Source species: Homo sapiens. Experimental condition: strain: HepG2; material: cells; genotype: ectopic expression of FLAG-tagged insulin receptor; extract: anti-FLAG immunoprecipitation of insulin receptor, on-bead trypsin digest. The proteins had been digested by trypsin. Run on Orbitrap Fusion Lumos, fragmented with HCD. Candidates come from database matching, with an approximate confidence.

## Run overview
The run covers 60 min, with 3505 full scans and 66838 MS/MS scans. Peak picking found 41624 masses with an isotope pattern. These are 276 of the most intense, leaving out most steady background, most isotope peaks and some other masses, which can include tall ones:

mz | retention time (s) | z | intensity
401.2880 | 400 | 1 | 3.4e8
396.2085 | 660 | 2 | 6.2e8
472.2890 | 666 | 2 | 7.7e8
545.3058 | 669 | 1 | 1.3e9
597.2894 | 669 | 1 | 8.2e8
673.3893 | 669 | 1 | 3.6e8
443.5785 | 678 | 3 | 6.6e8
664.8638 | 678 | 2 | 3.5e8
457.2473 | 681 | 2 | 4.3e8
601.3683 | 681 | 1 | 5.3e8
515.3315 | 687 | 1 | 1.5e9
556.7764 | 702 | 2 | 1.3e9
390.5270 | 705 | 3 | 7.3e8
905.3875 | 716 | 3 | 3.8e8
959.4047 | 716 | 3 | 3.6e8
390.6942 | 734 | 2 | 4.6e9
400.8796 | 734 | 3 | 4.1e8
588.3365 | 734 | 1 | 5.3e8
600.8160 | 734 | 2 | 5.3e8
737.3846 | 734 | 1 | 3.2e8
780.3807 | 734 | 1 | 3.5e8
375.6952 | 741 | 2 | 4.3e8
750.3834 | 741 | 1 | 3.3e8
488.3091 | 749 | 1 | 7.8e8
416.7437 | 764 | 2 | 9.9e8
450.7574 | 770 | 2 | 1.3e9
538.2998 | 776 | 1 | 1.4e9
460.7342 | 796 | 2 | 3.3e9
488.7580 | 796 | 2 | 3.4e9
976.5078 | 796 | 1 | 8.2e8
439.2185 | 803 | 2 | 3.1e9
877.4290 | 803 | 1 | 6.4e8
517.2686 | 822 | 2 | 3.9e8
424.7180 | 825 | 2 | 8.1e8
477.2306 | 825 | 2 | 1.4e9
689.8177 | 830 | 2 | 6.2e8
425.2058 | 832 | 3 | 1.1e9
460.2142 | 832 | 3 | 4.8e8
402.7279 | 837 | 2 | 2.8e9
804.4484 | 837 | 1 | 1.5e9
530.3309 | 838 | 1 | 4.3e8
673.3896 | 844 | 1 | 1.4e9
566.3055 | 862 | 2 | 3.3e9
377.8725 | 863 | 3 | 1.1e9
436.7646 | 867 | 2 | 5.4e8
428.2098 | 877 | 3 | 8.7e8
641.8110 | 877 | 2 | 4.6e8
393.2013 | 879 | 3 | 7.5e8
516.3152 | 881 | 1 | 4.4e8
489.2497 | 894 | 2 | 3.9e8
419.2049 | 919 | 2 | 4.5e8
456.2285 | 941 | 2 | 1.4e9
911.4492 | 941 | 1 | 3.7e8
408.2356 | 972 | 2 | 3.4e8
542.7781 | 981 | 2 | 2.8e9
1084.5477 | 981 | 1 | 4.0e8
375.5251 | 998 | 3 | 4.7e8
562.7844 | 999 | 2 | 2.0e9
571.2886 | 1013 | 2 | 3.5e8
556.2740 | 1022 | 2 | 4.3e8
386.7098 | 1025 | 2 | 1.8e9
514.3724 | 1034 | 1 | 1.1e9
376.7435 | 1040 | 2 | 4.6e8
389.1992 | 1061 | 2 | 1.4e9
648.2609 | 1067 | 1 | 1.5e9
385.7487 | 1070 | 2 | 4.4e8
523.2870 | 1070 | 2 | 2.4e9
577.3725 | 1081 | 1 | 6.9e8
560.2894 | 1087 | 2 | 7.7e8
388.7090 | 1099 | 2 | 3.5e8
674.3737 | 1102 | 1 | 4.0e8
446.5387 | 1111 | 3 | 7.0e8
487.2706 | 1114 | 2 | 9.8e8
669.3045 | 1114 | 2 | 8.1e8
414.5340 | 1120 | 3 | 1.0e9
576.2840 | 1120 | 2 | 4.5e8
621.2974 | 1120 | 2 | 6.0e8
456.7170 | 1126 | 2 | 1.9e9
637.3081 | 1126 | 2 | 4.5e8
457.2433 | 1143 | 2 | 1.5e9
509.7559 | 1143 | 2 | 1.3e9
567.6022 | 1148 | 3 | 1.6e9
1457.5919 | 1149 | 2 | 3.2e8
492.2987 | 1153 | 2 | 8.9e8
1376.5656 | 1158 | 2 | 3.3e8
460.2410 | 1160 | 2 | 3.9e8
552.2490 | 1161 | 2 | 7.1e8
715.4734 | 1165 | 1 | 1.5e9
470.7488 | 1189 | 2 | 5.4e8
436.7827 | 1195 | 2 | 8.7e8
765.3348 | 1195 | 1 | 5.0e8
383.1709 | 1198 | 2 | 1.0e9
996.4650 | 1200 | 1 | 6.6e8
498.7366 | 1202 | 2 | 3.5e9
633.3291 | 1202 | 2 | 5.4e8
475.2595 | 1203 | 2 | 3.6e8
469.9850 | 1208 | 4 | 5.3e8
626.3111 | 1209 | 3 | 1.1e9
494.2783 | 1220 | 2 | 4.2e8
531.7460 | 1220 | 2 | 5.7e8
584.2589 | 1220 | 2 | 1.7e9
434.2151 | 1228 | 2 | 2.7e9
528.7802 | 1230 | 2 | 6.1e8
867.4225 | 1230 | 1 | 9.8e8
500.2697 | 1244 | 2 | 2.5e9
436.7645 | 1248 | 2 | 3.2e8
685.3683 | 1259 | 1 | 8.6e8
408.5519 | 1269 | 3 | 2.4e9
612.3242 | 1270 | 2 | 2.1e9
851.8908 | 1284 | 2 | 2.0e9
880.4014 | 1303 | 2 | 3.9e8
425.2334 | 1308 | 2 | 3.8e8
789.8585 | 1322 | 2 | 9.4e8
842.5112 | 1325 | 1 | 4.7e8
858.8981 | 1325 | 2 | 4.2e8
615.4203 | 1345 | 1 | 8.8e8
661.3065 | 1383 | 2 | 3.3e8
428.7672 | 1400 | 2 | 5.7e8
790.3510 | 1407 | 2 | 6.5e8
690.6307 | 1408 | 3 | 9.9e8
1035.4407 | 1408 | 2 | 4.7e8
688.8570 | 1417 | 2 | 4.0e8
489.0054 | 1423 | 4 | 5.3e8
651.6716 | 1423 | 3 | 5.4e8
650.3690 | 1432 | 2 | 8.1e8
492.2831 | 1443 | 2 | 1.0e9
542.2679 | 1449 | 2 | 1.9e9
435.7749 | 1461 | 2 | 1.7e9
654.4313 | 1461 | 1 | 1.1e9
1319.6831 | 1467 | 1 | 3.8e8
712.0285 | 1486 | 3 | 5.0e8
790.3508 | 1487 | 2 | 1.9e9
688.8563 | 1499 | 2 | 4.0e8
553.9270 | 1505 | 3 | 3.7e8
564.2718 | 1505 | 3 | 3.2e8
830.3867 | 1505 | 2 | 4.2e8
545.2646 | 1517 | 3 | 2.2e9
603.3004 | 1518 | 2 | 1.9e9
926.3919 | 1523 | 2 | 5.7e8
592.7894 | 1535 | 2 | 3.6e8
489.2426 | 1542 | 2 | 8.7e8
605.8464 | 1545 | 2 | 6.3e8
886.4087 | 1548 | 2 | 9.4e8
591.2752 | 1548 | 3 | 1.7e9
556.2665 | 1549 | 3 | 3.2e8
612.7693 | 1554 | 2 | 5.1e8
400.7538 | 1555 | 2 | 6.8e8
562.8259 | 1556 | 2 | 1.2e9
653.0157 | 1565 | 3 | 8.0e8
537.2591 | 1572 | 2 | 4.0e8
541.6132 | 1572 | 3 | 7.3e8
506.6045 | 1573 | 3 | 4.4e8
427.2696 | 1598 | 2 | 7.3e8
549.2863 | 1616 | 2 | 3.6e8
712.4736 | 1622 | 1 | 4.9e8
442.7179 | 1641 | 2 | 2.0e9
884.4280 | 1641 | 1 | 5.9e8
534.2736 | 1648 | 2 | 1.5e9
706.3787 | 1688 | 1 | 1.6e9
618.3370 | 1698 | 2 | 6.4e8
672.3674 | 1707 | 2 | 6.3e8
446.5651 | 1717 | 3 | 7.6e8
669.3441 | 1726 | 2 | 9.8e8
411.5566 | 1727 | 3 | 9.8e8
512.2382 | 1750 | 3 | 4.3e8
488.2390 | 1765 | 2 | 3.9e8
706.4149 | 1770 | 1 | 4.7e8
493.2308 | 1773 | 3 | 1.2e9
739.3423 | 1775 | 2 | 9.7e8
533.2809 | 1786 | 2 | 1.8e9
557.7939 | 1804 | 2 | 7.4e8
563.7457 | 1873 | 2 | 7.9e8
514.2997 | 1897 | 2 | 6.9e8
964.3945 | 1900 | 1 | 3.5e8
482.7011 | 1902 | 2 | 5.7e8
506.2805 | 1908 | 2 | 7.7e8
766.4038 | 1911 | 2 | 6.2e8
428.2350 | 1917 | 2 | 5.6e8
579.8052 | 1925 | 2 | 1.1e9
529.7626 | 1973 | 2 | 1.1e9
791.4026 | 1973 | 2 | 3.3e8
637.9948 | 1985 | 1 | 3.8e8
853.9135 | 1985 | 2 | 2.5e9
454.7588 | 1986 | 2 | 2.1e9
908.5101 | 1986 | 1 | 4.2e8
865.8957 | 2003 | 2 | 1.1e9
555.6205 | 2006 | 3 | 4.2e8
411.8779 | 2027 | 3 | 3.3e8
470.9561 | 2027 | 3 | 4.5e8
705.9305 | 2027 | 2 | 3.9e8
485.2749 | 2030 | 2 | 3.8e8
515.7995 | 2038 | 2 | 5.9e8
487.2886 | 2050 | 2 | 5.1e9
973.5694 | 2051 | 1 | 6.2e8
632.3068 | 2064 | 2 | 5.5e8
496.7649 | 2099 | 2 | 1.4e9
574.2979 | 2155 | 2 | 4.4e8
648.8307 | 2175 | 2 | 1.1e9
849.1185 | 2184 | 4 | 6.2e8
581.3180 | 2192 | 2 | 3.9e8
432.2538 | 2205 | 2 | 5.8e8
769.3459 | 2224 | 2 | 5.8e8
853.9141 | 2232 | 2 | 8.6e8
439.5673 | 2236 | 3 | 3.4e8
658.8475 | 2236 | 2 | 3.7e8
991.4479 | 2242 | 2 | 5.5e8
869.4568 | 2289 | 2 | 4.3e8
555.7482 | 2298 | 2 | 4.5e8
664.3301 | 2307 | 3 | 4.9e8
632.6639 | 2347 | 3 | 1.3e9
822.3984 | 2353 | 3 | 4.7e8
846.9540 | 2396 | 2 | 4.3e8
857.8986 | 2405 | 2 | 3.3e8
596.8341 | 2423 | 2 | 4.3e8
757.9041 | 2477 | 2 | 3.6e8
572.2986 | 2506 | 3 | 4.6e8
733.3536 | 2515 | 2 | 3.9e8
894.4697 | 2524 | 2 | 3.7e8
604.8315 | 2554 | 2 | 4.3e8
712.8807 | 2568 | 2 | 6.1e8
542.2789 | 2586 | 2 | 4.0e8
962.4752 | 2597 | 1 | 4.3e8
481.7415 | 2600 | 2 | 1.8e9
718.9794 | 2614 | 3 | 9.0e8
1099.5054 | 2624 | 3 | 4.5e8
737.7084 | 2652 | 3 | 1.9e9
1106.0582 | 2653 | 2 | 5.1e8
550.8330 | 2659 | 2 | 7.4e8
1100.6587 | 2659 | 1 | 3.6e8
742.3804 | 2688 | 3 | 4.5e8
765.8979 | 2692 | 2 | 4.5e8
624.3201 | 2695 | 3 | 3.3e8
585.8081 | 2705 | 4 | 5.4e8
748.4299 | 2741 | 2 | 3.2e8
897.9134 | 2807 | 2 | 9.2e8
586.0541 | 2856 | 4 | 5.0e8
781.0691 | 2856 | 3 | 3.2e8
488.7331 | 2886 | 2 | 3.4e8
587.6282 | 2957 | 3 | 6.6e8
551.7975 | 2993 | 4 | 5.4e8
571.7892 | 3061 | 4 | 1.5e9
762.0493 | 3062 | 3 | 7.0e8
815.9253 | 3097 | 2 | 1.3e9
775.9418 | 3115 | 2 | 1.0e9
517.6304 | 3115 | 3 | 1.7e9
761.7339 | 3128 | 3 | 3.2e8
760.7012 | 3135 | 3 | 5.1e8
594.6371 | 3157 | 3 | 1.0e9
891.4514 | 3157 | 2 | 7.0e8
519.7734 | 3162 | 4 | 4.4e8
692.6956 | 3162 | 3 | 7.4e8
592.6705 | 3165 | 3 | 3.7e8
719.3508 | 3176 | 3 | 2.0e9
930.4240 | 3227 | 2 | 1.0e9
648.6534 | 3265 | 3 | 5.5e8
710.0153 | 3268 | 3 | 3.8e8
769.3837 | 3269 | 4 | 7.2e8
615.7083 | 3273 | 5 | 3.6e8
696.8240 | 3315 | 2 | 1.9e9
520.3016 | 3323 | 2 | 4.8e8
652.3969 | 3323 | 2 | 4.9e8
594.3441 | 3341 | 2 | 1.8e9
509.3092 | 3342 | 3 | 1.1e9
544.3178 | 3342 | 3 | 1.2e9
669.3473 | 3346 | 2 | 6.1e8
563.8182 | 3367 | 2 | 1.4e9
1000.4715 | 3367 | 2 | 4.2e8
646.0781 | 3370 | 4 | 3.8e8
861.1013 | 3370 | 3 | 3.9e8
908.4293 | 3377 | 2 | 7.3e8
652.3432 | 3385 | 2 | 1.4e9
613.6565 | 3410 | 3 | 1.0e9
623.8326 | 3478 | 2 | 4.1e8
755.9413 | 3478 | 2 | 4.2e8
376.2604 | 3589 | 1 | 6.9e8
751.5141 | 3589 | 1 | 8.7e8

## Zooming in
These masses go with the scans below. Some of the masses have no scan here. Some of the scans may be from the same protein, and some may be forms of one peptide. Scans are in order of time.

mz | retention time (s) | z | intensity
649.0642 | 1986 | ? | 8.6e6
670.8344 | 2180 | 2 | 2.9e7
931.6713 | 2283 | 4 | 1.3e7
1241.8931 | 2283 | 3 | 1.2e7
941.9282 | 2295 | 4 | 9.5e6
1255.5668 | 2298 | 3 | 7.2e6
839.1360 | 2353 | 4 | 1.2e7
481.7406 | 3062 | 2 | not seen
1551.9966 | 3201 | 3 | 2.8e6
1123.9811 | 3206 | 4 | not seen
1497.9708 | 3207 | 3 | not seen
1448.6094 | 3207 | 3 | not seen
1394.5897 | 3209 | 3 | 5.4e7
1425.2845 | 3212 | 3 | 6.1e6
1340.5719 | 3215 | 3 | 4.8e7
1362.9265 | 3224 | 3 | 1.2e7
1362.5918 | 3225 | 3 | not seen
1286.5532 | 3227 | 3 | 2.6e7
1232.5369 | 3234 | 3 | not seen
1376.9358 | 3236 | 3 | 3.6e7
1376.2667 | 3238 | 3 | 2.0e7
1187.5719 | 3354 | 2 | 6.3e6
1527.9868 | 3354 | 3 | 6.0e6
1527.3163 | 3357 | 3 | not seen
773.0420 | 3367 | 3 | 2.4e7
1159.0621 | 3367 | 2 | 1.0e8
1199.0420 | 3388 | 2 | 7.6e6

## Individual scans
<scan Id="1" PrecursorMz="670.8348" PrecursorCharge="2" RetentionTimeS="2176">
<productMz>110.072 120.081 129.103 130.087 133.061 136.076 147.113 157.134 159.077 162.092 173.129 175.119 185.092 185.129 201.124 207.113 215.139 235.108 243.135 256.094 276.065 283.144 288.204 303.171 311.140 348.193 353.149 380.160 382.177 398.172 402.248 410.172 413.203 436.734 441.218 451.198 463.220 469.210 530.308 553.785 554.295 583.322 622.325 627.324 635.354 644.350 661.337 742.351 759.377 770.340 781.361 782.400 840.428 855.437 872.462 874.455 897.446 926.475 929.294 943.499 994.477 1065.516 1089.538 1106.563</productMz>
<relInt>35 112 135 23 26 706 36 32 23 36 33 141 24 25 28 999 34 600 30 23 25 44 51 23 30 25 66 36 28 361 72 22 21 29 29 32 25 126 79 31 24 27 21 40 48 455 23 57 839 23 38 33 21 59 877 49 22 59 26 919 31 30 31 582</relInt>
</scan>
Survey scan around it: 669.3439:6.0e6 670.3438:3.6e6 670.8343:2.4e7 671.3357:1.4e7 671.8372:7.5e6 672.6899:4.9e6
Call: SFYALDNQNLR
Reliability: almost certain
Peaks accounted for: a2+ at 207.113 | y8+ at 943.499 | y7+ at 872.462 | y6+ at 759.377 | immonium Y at 136.076 | b2+ at 235.108 | y9+ at 1106.563 | y5+ at 644.350 | b3+ at 398.172 | y1+ at 175.119 | b4+ at 469.210 | immonium F at 120.081 | y4+ at 530.308 | y3+ at 402.248 | y7-NH3+ at 855.437 | y8-NH3+ at 926.475 | y6-NH3+ at 742.351 | y2+ at 288.204 | FY-CO internal at 283.144 | y10++ at 627.324 | b3-H2O+ at 380.160 | AL-CO internal at 157.134 | b4-H2O+ at 451.198 | y9++ at 553.785 | y9-NH3+ at 1089.538 | FY internal at 311.140 | a4+ at 441.218 | y7++ at 436.734 | FYA internal at 382.177 | YAL internal at 348.193 | YALD internal at 463.220 | AL internal at 185.129

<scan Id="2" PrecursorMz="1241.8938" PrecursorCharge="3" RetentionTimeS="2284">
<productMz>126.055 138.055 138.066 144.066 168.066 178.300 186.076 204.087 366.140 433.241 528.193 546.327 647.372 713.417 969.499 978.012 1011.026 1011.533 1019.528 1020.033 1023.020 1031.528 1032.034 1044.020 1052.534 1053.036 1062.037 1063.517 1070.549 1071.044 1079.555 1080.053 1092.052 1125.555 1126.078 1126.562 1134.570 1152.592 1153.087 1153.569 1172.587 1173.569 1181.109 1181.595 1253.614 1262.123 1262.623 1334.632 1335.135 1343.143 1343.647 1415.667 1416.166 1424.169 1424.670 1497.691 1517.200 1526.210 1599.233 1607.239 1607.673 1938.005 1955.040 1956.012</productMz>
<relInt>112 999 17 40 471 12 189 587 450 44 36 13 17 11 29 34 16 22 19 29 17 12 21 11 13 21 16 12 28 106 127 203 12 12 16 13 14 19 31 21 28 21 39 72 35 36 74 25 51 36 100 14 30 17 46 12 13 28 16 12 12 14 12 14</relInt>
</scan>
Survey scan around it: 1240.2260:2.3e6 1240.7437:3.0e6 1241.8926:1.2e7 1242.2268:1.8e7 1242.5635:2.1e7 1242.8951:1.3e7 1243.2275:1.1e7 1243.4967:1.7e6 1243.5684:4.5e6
Call: QLWDWSKHN[Glycan:HexNAc4Hex5Fuc1]LTITQGK
Reliability: highly likely
Peaks accounted for: HexNAc fragment oxonium at 138.055 | HexNAc oxonium at 204.087 | HexNAc-2H2O oxonium at 168.066 | HexHexNAc oxonium at 366.140 | Y1++ M+1 at 1080.053 | HexNAc-H2O oxonium at 186.076 | Y1++ at 1079.555 | Y4++ M+1 at 1343.647 | Y3++ M+1 at 1262.623 | Y5++ M+1 at 1424.670 | y4+ at 433.241 | HexNAc fragment oxonium at 144.066 | Y2++ at 1181.109 | Y4++ at 1343.143 | Hex2HexNAc oxonium at 528.193 | Y3++ at 1262.123 | Y0++ at 978.012 | Y1+Fuc++ M+1 at 1153.087 | Y1+Fuc++ at 1152.592 | y6+ at 647.372 | Y5++ at 1424.169 | y5+ at 546.327 | b8-H2O+ at 1063.517 | Y0+ at 1955.040

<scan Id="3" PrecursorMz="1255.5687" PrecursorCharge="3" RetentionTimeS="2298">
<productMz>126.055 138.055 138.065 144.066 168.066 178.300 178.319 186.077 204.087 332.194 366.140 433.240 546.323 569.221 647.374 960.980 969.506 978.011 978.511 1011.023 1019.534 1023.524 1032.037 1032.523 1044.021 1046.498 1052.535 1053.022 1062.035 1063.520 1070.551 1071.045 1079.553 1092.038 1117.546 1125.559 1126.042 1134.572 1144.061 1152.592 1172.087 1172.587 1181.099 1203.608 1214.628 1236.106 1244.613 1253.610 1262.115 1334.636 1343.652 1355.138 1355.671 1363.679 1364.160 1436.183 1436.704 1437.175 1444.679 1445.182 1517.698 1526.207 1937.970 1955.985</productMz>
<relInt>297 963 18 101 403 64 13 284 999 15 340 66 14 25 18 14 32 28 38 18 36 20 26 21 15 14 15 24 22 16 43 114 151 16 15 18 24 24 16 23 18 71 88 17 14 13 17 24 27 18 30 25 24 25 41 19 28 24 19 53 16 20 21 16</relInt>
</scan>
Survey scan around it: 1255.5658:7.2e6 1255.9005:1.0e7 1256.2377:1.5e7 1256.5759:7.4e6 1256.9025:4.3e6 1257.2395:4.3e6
Call: QLWDWSKHN[Glycan:HexNAc5Hex4Fuc1]LTITQGK
Reliability: highly likely
Peaks accounted for: HexNAc oxonium at 204.087 | HexNAc fragment oxonium at 138.055 | HexNAc-2H2O oxonium at 168.066 | HexHexNAc oxonium at 366.140 | HexNAc-H2O oxonium at 186.077 | Y1++ at 1079.553 | HexNAc fragment oxonium at 144.066 | Y2++ at 1181.099 | y4+ at 433.240 | Y0++ M+1 at 978.511 | Y0++ at 978.011 | Y3++ at 1262.115 | Y1+Fuc++ at 1152.592 | y6+ at 647.374 | b8-H2O+ at 1063.520 | y3+ at 332.194 | y5+ at 546.323

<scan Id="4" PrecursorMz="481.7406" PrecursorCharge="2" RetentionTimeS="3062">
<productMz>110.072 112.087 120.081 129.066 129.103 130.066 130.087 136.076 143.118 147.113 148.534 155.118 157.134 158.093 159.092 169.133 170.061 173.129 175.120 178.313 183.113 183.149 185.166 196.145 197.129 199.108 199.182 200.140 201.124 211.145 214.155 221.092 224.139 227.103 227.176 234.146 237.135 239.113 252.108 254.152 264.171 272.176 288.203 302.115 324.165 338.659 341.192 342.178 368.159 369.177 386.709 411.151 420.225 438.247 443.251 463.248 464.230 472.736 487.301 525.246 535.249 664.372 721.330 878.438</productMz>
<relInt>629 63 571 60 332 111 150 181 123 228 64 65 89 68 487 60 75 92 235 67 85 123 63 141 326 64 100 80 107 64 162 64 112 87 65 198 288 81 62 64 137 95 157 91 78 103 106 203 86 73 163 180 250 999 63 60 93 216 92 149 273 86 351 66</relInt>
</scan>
Call: QLWDWSK
Reliability: almost certain
Peaks accounted for: immonium W at 159.092 | y5+ at 721.330 | y1-H2O+ at 129.103 | y4+ at 535.249 | y3+ at 420.225 | y1+ at 147.113 | prec-H2O++ at 472.736 | y2+ at 234.146 | a2+ at 214.155 | y1-NH3+ at 130.087 | b4-H2O+ at 525.246 | b2-H2O+ at 224.139

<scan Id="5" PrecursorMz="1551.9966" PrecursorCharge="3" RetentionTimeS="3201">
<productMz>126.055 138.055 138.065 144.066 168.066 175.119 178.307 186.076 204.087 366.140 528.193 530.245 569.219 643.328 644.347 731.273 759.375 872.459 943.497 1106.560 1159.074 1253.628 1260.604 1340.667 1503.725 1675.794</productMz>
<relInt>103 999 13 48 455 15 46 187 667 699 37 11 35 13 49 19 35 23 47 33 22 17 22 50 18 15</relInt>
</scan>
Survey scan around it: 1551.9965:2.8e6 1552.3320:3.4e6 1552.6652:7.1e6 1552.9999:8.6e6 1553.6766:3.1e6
Call: unassigned

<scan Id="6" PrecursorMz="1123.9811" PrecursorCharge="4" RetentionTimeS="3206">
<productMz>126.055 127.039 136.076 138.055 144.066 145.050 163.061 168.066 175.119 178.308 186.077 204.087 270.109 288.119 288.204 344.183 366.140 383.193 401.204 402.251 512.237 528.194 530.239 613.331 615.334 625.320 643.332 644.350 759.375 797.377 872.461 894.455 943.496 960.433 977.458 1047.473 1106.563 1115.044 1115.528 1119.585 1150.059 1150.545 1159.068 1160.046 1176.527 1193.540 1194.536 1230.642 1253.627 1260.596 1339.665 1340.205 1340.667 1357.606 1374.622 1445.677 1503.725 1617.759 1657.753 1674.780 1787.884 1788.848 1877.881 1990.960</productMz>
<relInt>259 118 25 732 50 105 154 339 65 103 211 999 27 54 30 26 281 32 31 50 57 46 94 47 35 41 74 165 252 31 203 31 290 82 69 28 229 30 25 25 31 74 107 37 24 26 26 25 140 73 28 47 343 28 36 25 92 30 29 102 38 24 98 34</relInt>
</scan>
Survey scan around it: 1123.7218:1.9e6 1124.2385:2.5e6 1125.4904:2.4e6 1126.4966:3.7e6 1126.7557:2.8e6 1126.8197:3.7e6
Call: GETLEIGNYSFYALDNQNLR, glycosylated (about 2175 Da of glycan, composition uncertain), taking the precursor as the M+1 isotope peak
Reliability: highly likely
Peaks accounted for: HexNAc oxonium at 204.087 | HexNAc fragment oxonium at 138.055 | y11+ at 1340.667 | HexNAc-2H2O oxonium at 168.066 | y8+ at 943.496 | HexHexNAc oxonium at 366.140 | y6+ at 759.375 | y9+ at 1106.563 | HexNAc-H2O oxonium at 186.077 | y7+ at 872.461 | y5+ at 644.350 | y10+ at 1253.627 | Y0++ at 1159.068 | y14+ at 1674.780 | b5+ at 530.239 | y12+ at 1503.725 | b9-NH3+ at 960.433 | b6+ at 643.332 | Y1++ at 1260.596 | b9+ at 977.458 | y1+ at 175.119 | b5-H2O+ at 512.237 | b3+ at 288.119 | HexNAc fragment oxonium at 144.066 | y3+ at 402.251 | Hex2HexNAc oxonium at 528.194 | b6-H2O+ at 625.320 | y15+ at 1787.884 | b12+ at 1374.622 | a6+ at 615.334 | b4-H2O+ at 383.193 | b4+ at 401.204 | b8-NH3+ at 797.377 | y15++ at 894.455 | y2+ at 288.204 | y13+ at 1617.759 | y14-NH3+ at 1657.753 | b10-NH3+ at 1047.473 | b12-NH3+ at 1357.606 | b3-H2O+ at 270.109 | ETL internal at 344.183 | b11-NH3+ at 1194.536 | b11-H2O+ at 1193.540 | b13+ at 1445.677 | immonium Y at 136.076

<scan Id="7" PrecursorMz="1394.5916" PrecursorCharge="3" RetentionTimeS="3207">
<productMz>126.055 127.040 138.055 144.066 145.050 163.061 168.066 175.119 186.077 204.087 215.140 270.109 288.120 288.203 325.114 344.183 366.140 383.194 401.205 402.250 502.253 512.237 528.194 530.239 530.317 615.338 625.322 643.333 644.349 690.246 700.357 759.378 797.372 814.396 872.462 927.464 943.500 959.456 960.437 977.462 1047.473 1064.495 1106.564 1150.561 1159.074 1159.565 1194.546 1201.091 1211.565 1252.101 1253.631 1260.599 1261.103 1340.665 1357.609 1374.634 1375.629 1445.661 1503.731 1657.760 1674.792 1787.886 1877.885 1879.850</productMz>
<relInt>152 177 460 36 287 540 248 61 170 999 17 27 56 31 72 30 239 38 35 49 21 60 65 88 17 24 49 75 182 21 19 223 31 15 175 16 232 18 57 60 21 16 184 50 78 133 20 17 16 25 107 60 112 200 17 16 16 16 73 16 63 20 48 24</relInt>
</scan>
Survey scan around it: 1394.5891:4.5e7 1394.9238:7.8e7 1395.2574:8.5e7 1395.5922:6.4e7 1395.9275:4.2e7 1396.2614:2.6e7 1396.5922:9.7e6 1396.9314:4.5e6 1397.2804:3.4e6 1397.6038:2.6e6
Call: not identified

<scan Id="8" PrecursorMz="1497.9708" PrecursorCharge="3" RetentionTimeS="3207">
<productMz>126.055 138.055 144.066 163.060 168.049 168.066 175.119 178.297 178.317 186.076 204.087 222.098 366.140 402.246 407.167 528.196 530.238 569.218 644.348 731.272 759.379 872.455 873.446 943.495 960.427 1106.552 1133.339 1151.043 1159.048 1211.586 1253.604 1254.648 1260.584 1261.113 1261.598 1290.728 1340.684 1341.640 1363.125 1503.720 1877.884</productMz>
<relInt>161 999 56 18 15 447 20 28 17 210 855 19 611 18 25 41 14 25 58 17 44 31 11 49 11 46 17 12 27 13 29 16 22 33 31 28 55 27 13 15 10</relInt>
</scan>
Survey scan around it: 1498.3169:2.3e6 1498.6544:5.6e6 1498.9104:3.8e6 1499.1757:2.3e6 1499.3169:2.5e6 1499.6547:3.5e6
Call: GETLEIGNYSFYALDNQNLR, glycosylated (about 2175 Da of glycan, composition uncertain)
Reliability: highly likely
Peaks accounted for: HexNAc fragment oxonium at 138.055 | HexNAc oxonium at 204.087 | HexHexNAc oxonium at 366.140 | HexNAc-2H2O oxonium at 168.066 | HexNAc-H2O oxonium at 186.076 | y5+ at 644.348 | HexNAc fragment oxonium at 144.066 | y11+ at 1340.684 | y8+ at 943.495 | y9+ at 1106.552 | y6+ at 759.379 | Hex2HexNAc oxonium at 528.196 | y7+ at 872.455 | y10+ at 1253.604 | Y0++ at 1159.048 | Y1++ at 1260.584 | y1+ at 175.119 | y3+ at 402.246 | y12+ at 1503.720 | b5+ at 530.238 | b9-NH3+ at 960.427

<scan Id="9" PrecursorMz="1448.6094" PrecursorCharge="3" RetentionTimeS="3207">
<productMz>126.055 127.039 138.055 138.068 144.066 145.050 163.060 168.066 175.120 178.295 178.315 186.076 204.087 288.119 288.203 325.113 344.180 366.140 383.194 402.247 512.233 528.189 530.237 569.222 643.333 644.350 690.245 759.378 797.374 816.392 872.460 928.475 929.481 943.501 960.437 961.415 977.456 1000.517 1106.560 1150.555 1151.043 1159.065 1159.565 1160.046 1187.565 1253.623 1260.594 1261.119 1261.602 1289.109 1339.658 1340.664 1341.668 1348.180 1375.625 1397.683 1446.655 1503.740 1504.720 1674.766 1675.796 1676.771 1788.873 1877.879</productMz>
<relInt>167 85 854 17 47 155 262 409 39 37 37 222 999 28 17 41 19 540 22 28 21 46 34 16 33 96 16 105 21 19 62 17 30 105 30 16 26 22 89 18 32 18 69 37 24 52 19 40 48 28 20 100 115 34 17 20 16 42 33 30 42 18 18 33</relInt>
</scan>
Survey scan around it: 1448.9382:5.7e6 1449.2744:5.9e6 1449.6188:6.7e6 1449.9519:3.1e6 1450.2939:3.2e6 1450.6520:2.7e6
Call: GETLEIGN[Glycan:HexNAc2Hex10]YSFYALDNQNLR
Reliability: highly likely
Peaks accounted for: HexNAc oxonium at 204.087 | HexNAc fragment oxonium at 138.055 | HexHexNAc oxonium at 366.140 | HexNAc-2H2O oxonium at 168.066 | HexNAc-H2O oxonium at 186.076 | y11+ M+1 at 1341.668 | y6+ at 759.378 | y8+ at 943.501 | y11+ at 1340.664 | y5+ at 644.350 | y9+ at 1106.560 | y7+ at 872.460 | y10+ at 1253.623 | HexNAc fragment oxonium at 144.066 | Hex2HexNAc oxonium at 528.189 | y12+ at 1503.740 | y1+ at 175.120 | b5+ at 530.237 | b6+ at 643.333 | b9-NH3+ at 960.437 | y14+ at 1674.766 | y3+ at 402.247 | b3+ at 288.119 | b9+ at 977.456 | b4-H2O+ at 383.194 | b8-NH3+ at 797.374 | b5-H2O+ at 512.233 | Y1++ at 1260.594 | ETL internal at 344.180 | Y0++ at 1159.065 | y2+ at 288.203

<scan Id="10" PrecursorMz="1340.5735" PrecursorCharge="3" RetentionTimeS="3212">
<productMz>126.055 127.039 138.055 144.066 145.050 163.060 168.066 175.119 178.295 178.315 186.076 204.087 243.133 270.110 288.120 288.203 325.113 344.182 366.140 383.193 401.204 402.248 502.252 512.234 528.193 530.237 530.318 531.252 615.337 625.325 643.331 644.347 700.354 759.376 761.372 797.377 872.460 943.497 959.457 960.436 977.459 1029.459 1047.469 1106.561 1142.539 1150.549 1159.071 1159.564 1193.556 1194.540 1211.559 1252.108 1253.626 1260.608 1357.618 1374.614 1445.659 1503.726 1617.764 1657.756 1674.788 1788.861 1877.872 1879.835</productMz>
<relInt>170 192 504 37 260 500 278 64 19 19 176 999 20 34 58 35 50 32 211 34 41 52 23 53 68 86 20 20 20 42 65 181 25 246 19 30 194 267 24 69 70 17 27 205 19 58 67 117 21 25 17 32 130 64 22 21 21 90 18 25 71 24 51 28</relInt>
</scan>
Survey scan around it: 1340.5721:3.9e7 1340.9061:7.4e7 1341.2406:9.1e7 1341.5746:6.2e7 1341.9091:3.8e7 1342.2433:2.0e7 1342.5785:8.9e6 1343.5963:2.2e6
Call: GETLEIGN[Glycan:HexNAc2Hex8]YSFYALDNQNLR
Reliability: highly likely
Peaks accounted for: HexNAc oxonium at 204.087 | HexNAc fragment oxonium at 138.055 | HexNAc-2H2O oxonium at 168.066 | y8+ at 943.497 | y6+ at 759.376 | HexHexNAc oxonium at 366.140 | y9+ at 1106.561 | y7+ at 872.460 | y5+ at 644.347 | HexNAc-H2O oxonium at 186.076 | y10+ at 1253.626 | Y0++ M+1 at 1159.564 | y12+ at 1503.726 | y14+ at 1674.788 | b9+ at 977.459 | b9-NH3+ at 960.436 | Hex2HexNAc oxonium at 528.193 | Y0++ at 1159.071 | b6+ at 643.331 | Y1++ at 1260.608 | y1+ at 175.119 | b3+ at 288.120 | b5-H2O+ at 512.234 | y3+ at 402.248 | b6-H2O+ at 625.325 | b4+ at 401.204 | HexNAc fragment oxonium at 144.066 | y2+ at 288.203 | b4-H2O+ at 383.193 | b3-H2O+ at 270.110 | ETL internal at 344.182 | b10-NH3+ at 1047.469 | b7+ at 700.354 | b11-NH3+ at 1194.540 | y14-NH3+ at 1657.756 | b9-H2O+ at 959.457 | b13+ at 1445.659 | b12+ at 1374.614 | b11-H2O+ at 1193.556 | LE internal at 243.133 | a6+ at 615.337 | y13+ at 1617.764 | b11+ at 1211.559

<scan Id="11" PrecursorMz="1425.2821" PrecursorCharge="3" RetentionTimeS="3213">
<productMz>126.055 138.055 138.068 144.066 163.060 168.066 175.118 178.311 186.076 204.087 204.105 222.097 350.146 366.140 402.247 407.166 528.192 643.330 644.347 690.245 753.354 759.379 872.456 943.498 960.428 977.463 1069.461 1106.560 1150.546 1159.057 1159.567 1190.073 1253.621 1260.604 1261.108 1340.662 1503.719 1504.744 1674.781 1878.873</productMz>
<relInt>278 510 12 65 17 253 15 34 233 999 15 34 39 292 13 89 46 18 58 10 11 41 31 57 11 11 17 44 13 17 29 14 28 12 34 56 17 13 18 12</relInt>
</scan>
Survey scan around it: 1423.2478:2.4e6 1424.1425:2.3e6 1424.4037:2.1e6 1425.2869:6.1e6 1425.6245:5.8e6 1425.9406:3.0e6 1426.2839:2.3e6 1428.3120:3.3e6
Call: GETLEIGNYSFYALDNQNLR carrying about 1956 Da of N-glycan of unsettled composition, taking the precursor as the M+1 isotope peak
Reliability: highly likely
Peaks accounted for: HexNAc oxonium at 204.087 | HexNAc fragment oxonium at 138.055 | HexHexNAc oxonium at 366.140 | HexNAc-2H2O oxonium at 168.066 | HexNAc-H2O oxonium at 186.076 | HexNAc fragment oxonium at 144.066 | y5+ at 644.347 | y8+ at 943.498 | y11+ at 1340.662 | Hex2HexNAc oxonium at 528.192 | y9+ at 1106.560 | y6+ at 759.379 | Y1++ M+1 at 1261.108 | y7+ at 872.456 | Y0++ M+1 at 1159.567 | y10+ at 1253.621 | y14+ at 1674.781 | b6+ at 643.330 | Y0++ at 1159.057 | y12+ at 1503.719 | y1+ at 175.118 | y3+ at 402.247 | Y1++ at 1260.604 | b9+ at 977.463 | b9-NH3+ at 960.428

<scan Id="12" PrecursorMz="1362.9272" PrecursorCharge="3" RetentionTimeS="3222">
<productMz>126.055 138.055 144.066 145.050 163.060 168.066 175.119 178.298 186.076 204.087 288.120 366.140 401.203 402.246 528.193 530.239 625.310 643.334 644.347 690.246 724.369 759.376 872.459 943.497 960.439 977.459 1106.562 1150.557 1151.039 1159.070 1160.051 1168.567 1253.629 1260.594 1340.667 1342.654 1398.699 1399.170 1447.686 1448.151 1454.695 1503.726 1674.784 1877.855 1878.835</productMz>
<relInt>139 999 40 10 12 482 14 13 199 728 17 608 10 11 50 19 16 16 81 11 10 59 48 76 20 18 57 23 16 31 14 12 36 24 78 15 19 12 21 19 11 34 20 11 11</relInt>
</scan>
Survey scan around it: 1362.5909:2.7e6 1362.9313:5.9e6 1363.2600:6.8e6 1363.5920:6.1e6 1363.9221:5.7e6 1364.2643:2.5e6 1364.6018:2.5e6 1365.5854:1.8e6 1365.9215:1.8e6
Call: GETLEIGNYSFYALDNQNLR carrying about 1769 Da of N-glycan of unsettled composition, taking the precursor as the M+1 isotope peak
Reliability: highly likely
Peaks accounted for: HexNAc fragment oxonium at 138.055 | HexNAc oxonium at 204.087 | HexHexNAc oxonium at 366.140 | HexNAc-2H2O oxonium at 168.066 | HexNAc-H2O oxonium at 186.076 | y5+ at 644.347 | y11+ at 1340.667 | y8+ at 943.497 | y6+ at 759.376 | y9+ at 1106.562 | Hex2HexNAc oxonium at 528.193 | y7+ at 872.459 | HexNAc fragment oxonium at 144.066 | y10+ at 1253.629 | y12+ at 1503.726 | Y0++ at 1159.070 | Y1++ at 1260.594 | b9-NH3+ at 960.439 | y14+ at 1674.784 | b9+ at 977.459 | b3+ at 288.120 | b6+ at 643.334 | y1+ at 175.119 | y3+ at 402.246 | b4+ at 401.203

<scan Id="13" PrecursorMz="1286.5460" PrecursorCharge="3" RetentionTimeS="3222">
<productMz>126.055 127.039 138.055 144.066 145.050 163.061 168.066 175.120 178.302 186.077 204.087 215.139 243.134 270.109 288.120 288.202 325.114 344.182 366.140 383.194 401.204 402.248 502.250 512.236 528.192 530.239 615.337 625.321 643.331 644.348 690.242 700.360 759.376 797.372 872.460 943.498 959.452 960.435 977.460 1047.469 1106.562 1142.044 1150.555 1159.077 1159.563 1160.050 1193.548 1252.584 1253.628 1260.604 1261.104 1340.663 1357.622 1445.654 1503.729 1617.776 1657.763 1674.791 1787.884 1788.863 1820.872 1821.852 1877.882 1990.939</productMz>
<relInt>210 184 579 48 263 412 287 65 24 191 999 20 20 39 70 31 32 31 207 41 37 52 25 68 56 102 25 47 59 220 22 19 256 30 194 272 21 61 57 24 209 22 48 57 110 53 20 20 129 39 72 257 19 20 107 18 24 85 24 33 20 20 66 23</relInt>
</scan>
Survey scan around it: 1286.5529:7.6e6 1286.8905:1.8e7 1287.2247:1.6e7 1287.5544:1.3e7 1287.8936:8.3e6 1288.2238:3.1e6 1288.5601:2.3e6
Call: unassigned

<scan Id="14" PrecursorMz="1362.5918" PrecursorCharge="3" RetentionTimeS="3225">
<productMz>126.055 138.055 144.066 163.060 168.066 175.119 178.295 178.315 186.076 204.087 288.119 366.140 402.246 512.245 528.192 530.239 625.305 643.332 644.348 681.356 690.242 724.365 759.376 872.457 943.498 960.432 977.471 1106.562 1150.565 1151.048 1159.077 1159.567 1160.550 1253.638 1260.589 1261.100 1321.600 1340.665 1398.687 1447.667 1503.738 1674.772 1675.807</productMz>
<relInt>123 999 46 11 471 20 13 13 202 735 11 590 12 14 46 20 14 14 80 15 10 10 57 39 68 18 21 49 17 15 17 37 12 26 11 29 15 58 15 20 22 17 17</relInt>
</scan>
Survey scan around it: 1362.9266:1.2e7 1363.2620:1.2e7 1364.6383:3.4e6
Call: no confident match

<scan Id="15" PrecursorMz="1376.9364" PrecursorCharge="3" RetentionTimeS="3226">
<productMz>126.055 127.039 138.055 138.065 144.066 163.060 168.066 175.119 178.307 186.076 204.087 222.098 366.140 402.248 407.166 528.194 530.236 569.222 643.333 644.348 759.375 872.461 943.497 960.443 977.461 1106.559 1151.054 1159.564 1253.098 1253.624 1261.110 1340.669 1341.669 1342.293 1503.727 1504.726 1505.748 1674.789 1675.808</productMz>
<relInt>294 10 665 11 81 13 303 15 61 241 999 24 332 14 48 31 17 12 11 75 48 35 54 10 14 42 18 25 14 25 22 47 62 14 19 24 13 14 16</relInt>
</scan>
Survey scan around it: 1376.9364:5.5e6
Call: unidentified

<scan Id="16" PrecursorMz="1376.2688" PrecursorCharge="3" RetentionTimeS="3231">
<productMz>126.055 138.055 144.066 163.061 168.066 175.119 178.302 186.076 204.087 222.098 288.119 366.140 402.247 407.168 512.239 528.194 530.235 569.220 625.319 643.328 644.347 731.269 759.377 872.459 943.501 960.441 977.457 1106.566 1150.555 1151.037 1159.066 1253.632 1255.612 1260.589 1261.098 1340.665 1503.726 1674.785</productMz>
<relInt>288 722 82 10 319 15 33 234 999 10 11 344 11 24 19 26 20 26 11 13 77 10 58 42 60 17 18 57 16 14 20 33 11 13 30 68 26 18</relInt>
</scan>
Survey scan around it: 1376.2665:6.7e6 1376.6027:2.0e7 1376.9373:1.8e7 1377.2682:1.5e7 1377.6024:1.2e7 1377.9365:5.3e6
Call: GETLEIGNYSFYALDNQNLR plus an N-glycan near 1810 Da; its composition is open
Reliability: highly likely
Peaks accounted for: HexNAc oxonium at 204.087 | HexNAc fragment oxonium at 138.055 | HexHexNAc oxonium at 366.140 | HexNAc-2H2O oxonium at 168.066 | HexNAc-H2O oxonium at 186.076 | HexNAc fragment oxonium at 144.066 | y5+ at 644.347 | y11+ at 1340.665 | y8+ at 943.501 | y6+ at 759.377 | y9+ at 1106.566 | y7+ at 872.459 | y10+ at 1253.632 | Y1++ M+1 at 1261.098 | Hex2HexNAc oxonium at 528.194 | y12+ at 1503.726 | Y0++ at 1159.066 | b5-H2O+ at 512.239 | y14+ at 1674.785 | b9+ at 977.457 | b9-NH3+ at 960.441 | y1+ at 175.119 | Y1++ at 1260.589 | b6+ at 643.328 | b6-H2O+ at 625.319 | y3+ at 402.247 | b3+ at 288.119

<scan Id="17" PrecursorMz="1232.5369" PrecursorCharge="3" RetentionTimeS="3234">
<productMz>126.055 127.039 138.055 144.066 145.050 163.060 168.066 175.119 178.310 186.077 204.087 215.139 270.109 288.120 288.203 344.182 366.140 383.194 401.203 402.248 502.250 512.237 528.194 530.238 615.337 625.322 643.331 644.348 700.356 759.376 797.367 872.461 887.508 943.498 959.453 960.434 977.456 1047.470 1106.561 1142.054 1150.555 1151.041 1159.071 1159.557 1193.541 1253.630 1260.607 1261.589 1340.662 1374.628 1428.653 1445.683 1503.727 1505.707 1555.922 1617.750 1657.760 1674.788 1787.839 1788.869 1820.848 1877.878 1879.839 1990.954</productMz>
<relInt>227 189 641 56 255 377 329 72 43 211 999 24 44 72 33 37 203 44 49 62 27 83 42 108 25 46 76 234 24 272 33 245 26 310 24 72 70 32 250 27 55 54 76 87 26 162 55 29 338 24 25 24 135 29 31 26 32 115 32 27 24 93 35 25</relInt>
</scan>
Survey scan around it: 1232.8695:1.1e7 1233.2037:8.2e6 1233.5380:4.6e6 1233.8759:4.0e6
Call: GETLEIGN[Glycan:HexNAc2Hex6]YSFYALDNQNLR
Reliability: highly likely
Peaks accounted for: HexNAc oxonium at 204.087 | HexNAc fragment oxonium at 138.055 | y11+ at 1340.662 | HexNAc-2H2O oxonium at 168.066 | y8+ at 943.498 | y6+ at 759.376 | y9+ at 1106.561 | y7+ at 872.461 | y5+ at 644.348 | HexNAc-H2O oxonium at 186.077 | HexHexNAc oxonium at 366.140 | y10+ at 1253.630 | y12+ at 1503.727 | y14+ at 1674.788 | b5-H2O+ at 512.237 | Y0++ at 1159.071 | b6+ at 643.331 | b9-NH3+ at 960.434 | b3+ at 288.120 | y1+ at 175.119 | b9+ at 977.456 | y3+ at 402.248 | HexNAc fragment oxonium at 144.066 | Y1++ at 1260.607 | b4+ at 401.203 | b6-H2O+ at 625.322 | b4-H2O+ at 383.194 | b3-H2O+ at 270.109 | Hex2HexNAc oxonium at 528.194 | ETL internal at 344.182 | y2+ at 288.203 | b8-NH3+ at 797.367 | y14-NH3+ at 1657.760 | b10-NH3+ at 1047.470 | b11-H2O+ at 1193.541 | a6+ at 615.337 | b12+ at 1374.628 | b7+ at 700.356 | b9-H2O+ at 959.453 | TL internal at 215.139

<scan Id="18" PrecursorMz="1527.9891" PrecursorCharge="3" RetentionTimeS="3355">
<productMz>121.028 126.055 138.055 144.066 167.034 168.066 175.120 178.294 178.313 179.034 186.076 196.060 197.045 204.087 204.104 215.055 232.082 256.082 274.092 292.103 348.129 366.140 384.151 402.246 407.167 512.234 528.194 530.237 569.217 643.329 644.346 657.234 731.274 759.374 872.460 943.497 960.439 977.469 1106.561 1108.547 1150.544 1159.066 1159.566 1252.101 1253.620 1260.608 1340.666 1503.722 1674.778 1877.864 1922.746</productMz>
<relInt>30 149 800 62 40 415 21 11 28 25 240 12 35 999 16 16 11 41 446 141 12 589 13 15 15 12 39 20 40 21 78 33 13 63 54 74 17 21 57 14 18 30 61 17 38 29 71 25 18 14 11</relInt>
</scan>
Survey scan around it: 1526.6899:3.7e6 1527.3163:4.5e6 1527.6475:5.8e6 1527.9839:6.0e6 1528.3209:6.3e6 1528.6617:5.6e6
Call: GETLEIGNYSFYALDNQNLR, glycosylated (about 2264 Da of glycan, composition uncertain), taking the precursor as the M+1 isotope peak
Reliability: highly likely
Peaks accounted for: HexNAc oxonium at 204.087 | HexNAc fragment oxonium at 138.055 | HexHexNAc oxonium at 366.140 | HexNAc-2H2O oxonium at 168.066 | HexNAc-H2O oxonium at 186.076 | y5+ at 644.346 | y8+ at 943.497 | y11+ at 1340.666 | y6+ at 759.374 | HexNAc fragment oxonium at 144.066 | Y0++ M+1 at 1159.566 | y9+ at 1106.561 | y7+ at 872.460 | Hex2HexNAc oxonium at 528.194 | y10+ at 1253.620 | Y0++ at 1159.066 | Y1++ at 1260.608 | y12+ at 1503.722 | y1+ at 175.120 | b6+ at 643.329 | b9+ at 977.469 | y14+ at 1674.778 | b9-NH3+ at 960.439 | y3+ at 402.246 | b5-H2O+ at 512.234

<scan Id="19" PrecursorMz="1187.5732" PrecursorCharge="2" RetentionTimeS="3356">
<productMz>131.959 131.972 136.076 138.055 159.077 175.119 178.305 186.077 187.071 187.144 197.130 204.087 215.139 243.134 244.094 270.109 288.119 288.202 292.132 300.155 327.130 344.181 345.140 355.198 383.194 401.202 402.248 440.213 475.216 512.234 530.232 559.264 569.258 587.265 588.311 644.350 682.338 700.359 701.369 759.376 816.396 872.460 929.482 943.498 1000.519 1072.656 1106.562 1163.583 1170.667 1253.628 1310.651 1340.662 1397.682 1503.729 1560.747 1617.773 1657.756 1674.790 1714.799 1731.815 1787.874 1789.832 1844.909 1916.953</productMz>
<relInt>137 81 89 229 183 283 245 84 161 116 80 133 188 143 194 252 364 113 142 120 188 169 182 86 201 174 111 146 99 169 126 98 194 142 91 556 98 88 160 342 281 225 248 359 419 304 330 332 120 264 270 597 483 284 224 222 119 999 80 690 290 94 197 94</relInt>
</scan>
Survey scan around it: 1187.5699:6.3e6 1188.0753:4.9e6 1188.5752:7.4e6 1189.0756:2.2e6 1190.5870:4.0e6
Relative to scan 1, the neutral mass is about 1033.48 Da heavier. Shared peaks include scan 1's y1+, y2+, y3+, y5+, y6+, y7+, y8+ and y9+.
Call: GETLE[Carbamidomethyl]IGNYSFYALDNQNLR
Reliability: more likely than not
Peaks accounted for: y14+ at 1674.790 | y11+ at 1340.662 | y5+ at 644.350 | b3+ at 288.119 | y8+ at 943.498 | y6+ at 759.376 | y9+ at 1106.562 | y15+ at 1787.874 | y12+ at 1503.729 | y1+ at 175.119 | y10+ at 1253.628 | b3-H2O+ at 270.109 | y7+ at 872.460 | y13+ at 1617.773 | b4-H2O+ at 383.194 | b5-H2O+ at 569.258 | TL internal at 215.139 | a2+ at 159.077 | b4+ at 401.202 | ETL internal at 344.181 | b2+ at 187.071 | b5+ at 587.265 | LE[Carbamidomethyl] internal at 300.155 | y14-NH3+ at 1657.756 | TL-CO internal at 187.144 | y2+ at 288.202 | y3+ at 402.248 | b6-H2O+ at 682.338 | immonium Y at 136.076 | b6+ at 700.359 | TL-H2O internal at 197.130

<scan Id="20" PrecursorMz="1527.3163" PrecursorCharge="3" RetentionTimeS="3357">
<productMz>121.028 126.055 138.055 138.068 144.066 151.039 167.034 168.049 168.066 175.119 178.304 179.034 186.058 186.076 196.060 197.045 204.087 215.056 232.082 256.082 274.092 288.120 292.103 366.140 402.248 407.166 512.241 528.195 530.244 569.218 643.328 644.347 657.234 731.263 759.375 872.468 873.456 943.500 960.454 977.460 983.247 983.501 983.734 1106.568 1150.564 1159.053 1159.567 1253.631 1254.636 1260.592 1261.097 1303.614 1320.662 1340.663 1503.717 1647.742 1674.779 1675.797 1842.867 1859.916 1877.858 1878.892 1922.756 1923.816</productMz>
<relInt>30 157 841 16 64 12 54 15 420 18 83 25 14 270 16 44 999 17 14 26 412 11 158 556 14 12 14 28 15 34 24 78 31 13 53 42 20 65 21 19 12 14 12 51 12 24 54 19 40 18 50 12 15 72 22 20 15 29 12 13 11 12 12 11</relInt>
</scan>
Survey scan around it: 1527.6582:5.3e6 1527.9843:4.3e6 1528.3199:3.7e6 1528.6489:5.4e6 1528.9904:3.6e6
Call: GETLEIGNYSFYALDNQNLR with an N-glycan of about 2263 Da, composition not settled
Reliability: highly likely
Peaks accounted for: HexNAc oxonium at 204.087 | HexNAc fragment oxonium at 138.055 | HexHexNAc oxonium at 366.140 | HexNAc-2H2O oxonium at 168.066 | NeuAc-H2O oxonium at 274.092 | HexNAc-H2O oxonium at 186.076 | NeuAc oxonium at 292.103 | y5+ at 644.347 | y11+ at 1340.663 | y8+ at 943.500 | HexNAc fragment oxonium at 144.066 | y6+ at 759.375 | y9+ at 1106.568 | Y1++ M+1 at 1261.097 | y7+ at 872.468 | HexHexNAcNeuAc oxonium at 657.234 | Hex2HexNAc oxonium at 528.195 | Y0++ at 1159.053 | b6+ at 643.328 | y12+ at 1503.717 | y10+ at 1253.631 | b9+ at 977.460 | y1+ at 175.119 | Y1++ at 1260.592 | y14+ at 1674.779 | b5+ at 530.244 | y3+ at 402.248 | b5-H2O+ at 512.241 | b3+ at 288.120

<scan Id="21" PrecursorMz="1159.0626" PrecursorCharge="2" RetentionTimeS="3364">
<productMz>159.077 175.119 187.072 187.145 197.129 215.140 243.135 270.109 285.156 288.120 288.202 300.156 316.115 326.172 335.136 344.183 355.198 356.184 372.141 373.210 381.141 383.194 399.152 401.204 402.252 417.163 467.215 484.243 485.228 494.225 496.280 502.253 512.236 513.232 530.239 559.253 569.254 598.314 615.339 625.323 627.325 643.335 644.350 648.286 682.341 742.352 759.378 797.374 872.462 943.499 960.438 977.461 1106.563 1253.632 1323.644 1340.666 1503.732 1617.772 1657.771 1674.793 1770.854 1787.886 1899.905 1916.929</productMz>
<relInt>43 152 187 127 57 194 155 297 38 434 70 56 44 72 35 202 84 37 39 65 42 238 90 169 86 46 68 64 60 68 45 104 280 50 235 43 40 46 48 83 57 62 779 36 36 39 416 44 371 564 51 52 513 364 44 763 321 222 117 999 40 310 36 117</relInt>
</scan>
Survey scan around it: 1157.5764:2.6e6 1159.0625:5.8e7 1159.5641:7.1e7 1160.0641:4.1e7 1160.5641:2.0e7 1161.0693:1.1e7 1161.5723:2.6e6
Compared with scan 1, the neutral mass is about 976.46 Da heavier. Recurring here: that scan's y1+, y2+, y5+, y6+, y7+, y8+, y9+ and y10++.
Call: GETLEIGNYSFYALDNQNLR
Reliability: almost certain
Peaks accounted for: y14+ at 1674.793 | y5+ at 644.350 | y11+ at 1340.666 | y8+ at 943.499 | y9+ at 1106.563 | b3+ at 288.120 | y6+ at 759.378 | y7+ at 872.462 | y10+ at 1253.632 | y12+ at 1503.732 | y15+ at 1787.886 | b3-H2O+ at 270.109 | b5-H2O+ at 512.236 | b4-H2O+ at 383.194 | y13+ at 1617.772 | ETL internal at 344.183 | TL internal at 215.140 | b2+ at 187.072 | b4+ at 401.204 | LE internal at 243.135 | y1+ at 175.119 | TL-CO internal at 187.145 | y16+ at 1916.929 | y14-NH3+ at 1657.771 | b6-H2O+ at 625.323 | ETL-H2O internal at 326.172 | y2+ at 288.202 | a4+ at 373.210 | b6+ at 643.335 | TL-H2O internal at 197.129 | y10++ at 627.325 | EIG internal at 300.156 | b9+ at 977.461 | b9-NH3+ at 960.438 | a6+ at 615.339 | b8-NH3+ at 797.374 | y11-NH3+ at 1323.644 | a2+ at 159.077 | y15-NH3+ at 1770.854 | y6-NH3+ at 742.352 | IGN internal at 285.156 | y16-NH3+ at 1899.905 | b7-H2O+ at 682.341 | GNY internal at 335.136

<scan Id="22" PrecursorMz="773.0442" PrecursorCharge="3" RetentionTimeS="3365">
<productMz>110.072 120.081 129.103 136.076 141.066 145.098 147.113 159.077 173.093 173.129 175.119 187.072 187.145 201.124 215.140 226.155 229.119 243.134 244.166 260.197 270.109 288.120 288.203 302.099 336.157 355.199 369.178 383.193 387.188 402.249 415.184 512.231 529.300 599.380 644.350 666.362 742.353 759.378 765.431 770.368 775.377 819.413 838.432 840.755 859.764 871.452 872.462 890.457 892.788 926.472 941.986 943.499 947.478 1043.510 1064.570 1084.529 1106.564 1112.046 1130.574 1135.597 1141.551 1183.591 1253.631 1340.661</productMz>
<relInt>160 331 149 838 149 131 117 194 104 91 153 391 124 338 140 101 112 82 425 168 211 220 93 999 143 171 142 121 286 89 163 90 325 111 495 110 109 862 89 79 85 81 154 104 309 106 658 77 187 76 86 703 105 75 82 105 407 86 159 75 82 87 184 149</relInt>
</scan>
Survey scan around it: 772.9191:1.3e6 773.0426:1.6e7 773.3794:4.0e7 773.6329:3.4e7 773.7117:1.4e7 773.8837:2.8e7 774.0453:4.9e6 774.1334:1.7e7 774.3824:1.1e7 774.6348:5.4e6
The same neutral mass as scan 21, in a different charge state and at about the same time. The peaks in common include that scan's y2+, y5+, y6+, y7+, y8+, y9+, y10+ and y11+.
Call: GETLEIGNYSFYALDNQNLR
Reliability: almost certain
Peaks accounted for: y6+ at 759.378 | immonium Y at 136.076 | y8+ at 943.499 | y7+ at 872.462 | y5+ at 644.350 | y9+ at 1106.564 | b2+ at 187.072 | LD-CO internal at 201.124 | immonium F at 120.081 | b3+ at 288.120 | b3-H2O+ at 270.109 | a2+ at 159.077 | y10+ at 1253.631 | y1+ at 175.119 | y11+ at 1340.661 | TL internal at 215.140 | TL-CO internal at 187.145 | b4-H2O+ at 383.193 | LD internal at 229.119 | y6-NH3+ at 742.353 | y2+ at 288.203 | y3+ at 402.249 | LE internal at 243.134 | y8-NH3+ at 926.472

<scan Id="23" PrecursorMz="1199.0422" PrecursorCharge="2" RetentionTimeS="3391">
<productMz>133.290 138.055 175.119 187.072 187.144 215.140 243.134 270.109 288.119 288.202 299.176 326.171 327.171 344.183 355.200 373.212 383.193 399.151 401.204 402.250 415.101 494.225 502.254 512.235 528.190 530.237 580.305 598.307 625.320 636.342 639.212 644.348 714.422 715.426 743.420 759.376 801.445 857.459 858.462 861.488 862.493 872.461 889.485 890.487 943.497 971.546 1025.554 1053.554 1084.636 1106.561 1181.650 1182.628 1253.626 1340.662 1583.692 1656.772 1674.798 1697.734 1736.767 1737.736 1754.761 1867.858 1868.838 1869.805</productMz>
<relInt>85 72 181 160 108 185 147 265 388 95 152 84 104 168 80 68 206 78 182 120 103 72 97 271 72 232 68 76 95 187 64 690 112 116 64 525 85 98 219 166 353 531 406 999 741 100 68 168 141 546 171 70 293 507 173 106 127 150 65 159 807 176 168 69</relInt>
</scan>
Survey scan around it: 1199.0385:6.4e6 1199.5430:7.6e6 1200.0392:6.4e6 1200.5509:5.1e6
Compared with scan 22, this peptide measures about 79.96 Da heavier. Recurring here: that scan's y3+, y5+, y6+, y7+, y8+, y9+, y10+ and y11+.
Call: GETLEIGNY[Phospho]SFYALDNQNLR
Reliability: almost certain
Peaks accounted for: y14+ at 1754.761 | y8+ at 943.497 | y5+ at 644.348 | y9+ at 1106.561 | y7+ at 872.461 | y6+ at 759.376 | y11+ at 1340.662 | b3+ at 288.119 | y10+ at 1253.626 | b5-H2O+ at 512.235 | b3-H2O+ at 270.109 | b4-H2O+ at 383.193 | TL internal at 215.140 | b4+ at 401.204 | y1+ at 175.119 | y12+ at 1583.692 | ETL internal at 344.183 | b2+ at 187.072 | y14-NH3+ at 1737.736 | y13+ at 1697.734 | LE internal at 243.134 | y3+ at 402.250 | TL-CO internal at 187.144 | GNY[Phospho] internal at 415.101 | b6-H2O+ at 625.320 | y2+ at 288.202 | ETL-H2O internal at 326.171 | IGNY[Phospho] internal at 528.190 | a4+ at 373.212

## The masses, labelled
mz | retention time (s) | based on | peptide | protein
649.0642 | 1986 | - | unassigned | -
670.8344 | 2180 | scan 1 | SFYALDNQNLR | INSR
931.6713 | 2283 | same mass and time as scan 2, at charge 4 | QLWDWSKHN[Glycan:HexNAc4Hex5Fuc1]LTITQGK | INSR
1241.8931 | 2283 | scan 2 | QLWDWSKHN[Glycan:HexNAc4Hex5Fuc1]LTITQGK | INSR
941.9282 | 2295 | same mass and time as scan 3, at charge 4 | QLWDWSKHN[Glycan:HexNAc5Hex4Fuc1]LTITQGK | INSR
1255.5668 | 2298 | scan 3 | QLWDWSKHN[Glycan:HexNAc5Hex4Fuc1]LTITQGK | INSR
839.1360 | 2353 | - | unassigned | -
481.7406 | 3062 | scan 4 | QLWDWSK | INSR
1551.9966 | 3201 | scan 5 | unassigned | -
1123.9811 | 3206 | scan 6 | GETLEIGNYSFYALDNQNLR carrying about 2175 Da of N-glycan of unsettled composition, taking the precursor as the M+1 isotope peak | INSR
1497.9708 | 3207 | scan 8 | GETLEIGNYSFYALDNQNLR carrying about 2175 Da of N-glycan of unsettled composition | INSR
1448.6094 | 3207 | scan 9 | GETLEIGN[Glycan:HexNAc2Hex10]YSFYALDNQNLR | INSR
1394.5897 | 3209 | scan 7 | unassigned | -
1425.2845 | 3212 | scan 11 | GETLEIGNYSFYALDNQNLR carrying about 1956 Da of N-glycan of unsettled composition, taking the precursor as the M+1 isotope peak | INSR
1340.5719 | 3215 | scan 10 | GETLEIGN[Glycan:HexNAc2Hex8]YSFYALDNQNLR | INSR
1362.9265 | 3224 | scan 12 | GETLEIGNYSFYALDNQNLR with an N-glycan of about 1769 Da, composition not settled, taking the precursor as the M+1 isotope peak | INSR
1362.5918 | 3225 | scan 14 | unassigned | -
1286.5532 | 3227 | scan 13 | unassigned | -
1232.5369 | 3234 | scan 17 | GETLEIGN[Glycan:HexNAc2Hex6]YSFYALDNQNLR | INSR
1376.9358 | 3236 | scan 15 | unassigned | -
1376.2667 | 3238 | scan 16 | GETLEIGNYSFYALDNQNLR plus an N-glycan near 1810 Da; its composition is open | INSR
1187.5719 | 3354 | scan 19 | GETLE[Carbamidomethyl]IGNYSFYALDNQNLR (uncertain) | INSR, if the peptide is right
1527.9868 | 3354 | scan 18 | GETLEIGNYSFYALDNQNLR with an N-glycan of about 2264 Da, composition not settled, taking the precursor as the M+1 isotope peak | INSR
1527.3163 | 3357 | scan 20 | GETLEIGNYSFYALDNQNLR with an N-glycan of about 2263 Da, composition not settled | INSR
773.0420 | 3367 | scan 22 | GETLEIGNYSFYALDNQNLR | INSR
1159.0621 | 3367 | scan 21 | GETLEIGNYSFYALDNQNLR | INSR
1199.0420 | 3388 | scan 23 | GETLEIGNY[Phospho]SFYALDNQNLR | INSR

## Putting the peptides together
- Scans 1, 2, 3, 4, 6, 8, 9, 10, 11, 12, 16, 17, 18, 20, 21, 22 and 23: 4 peptides of Insulin receptor (INSR, P06213). These scans cover residues 417-452 of its 1382 residues. Scan 19 may belong here too.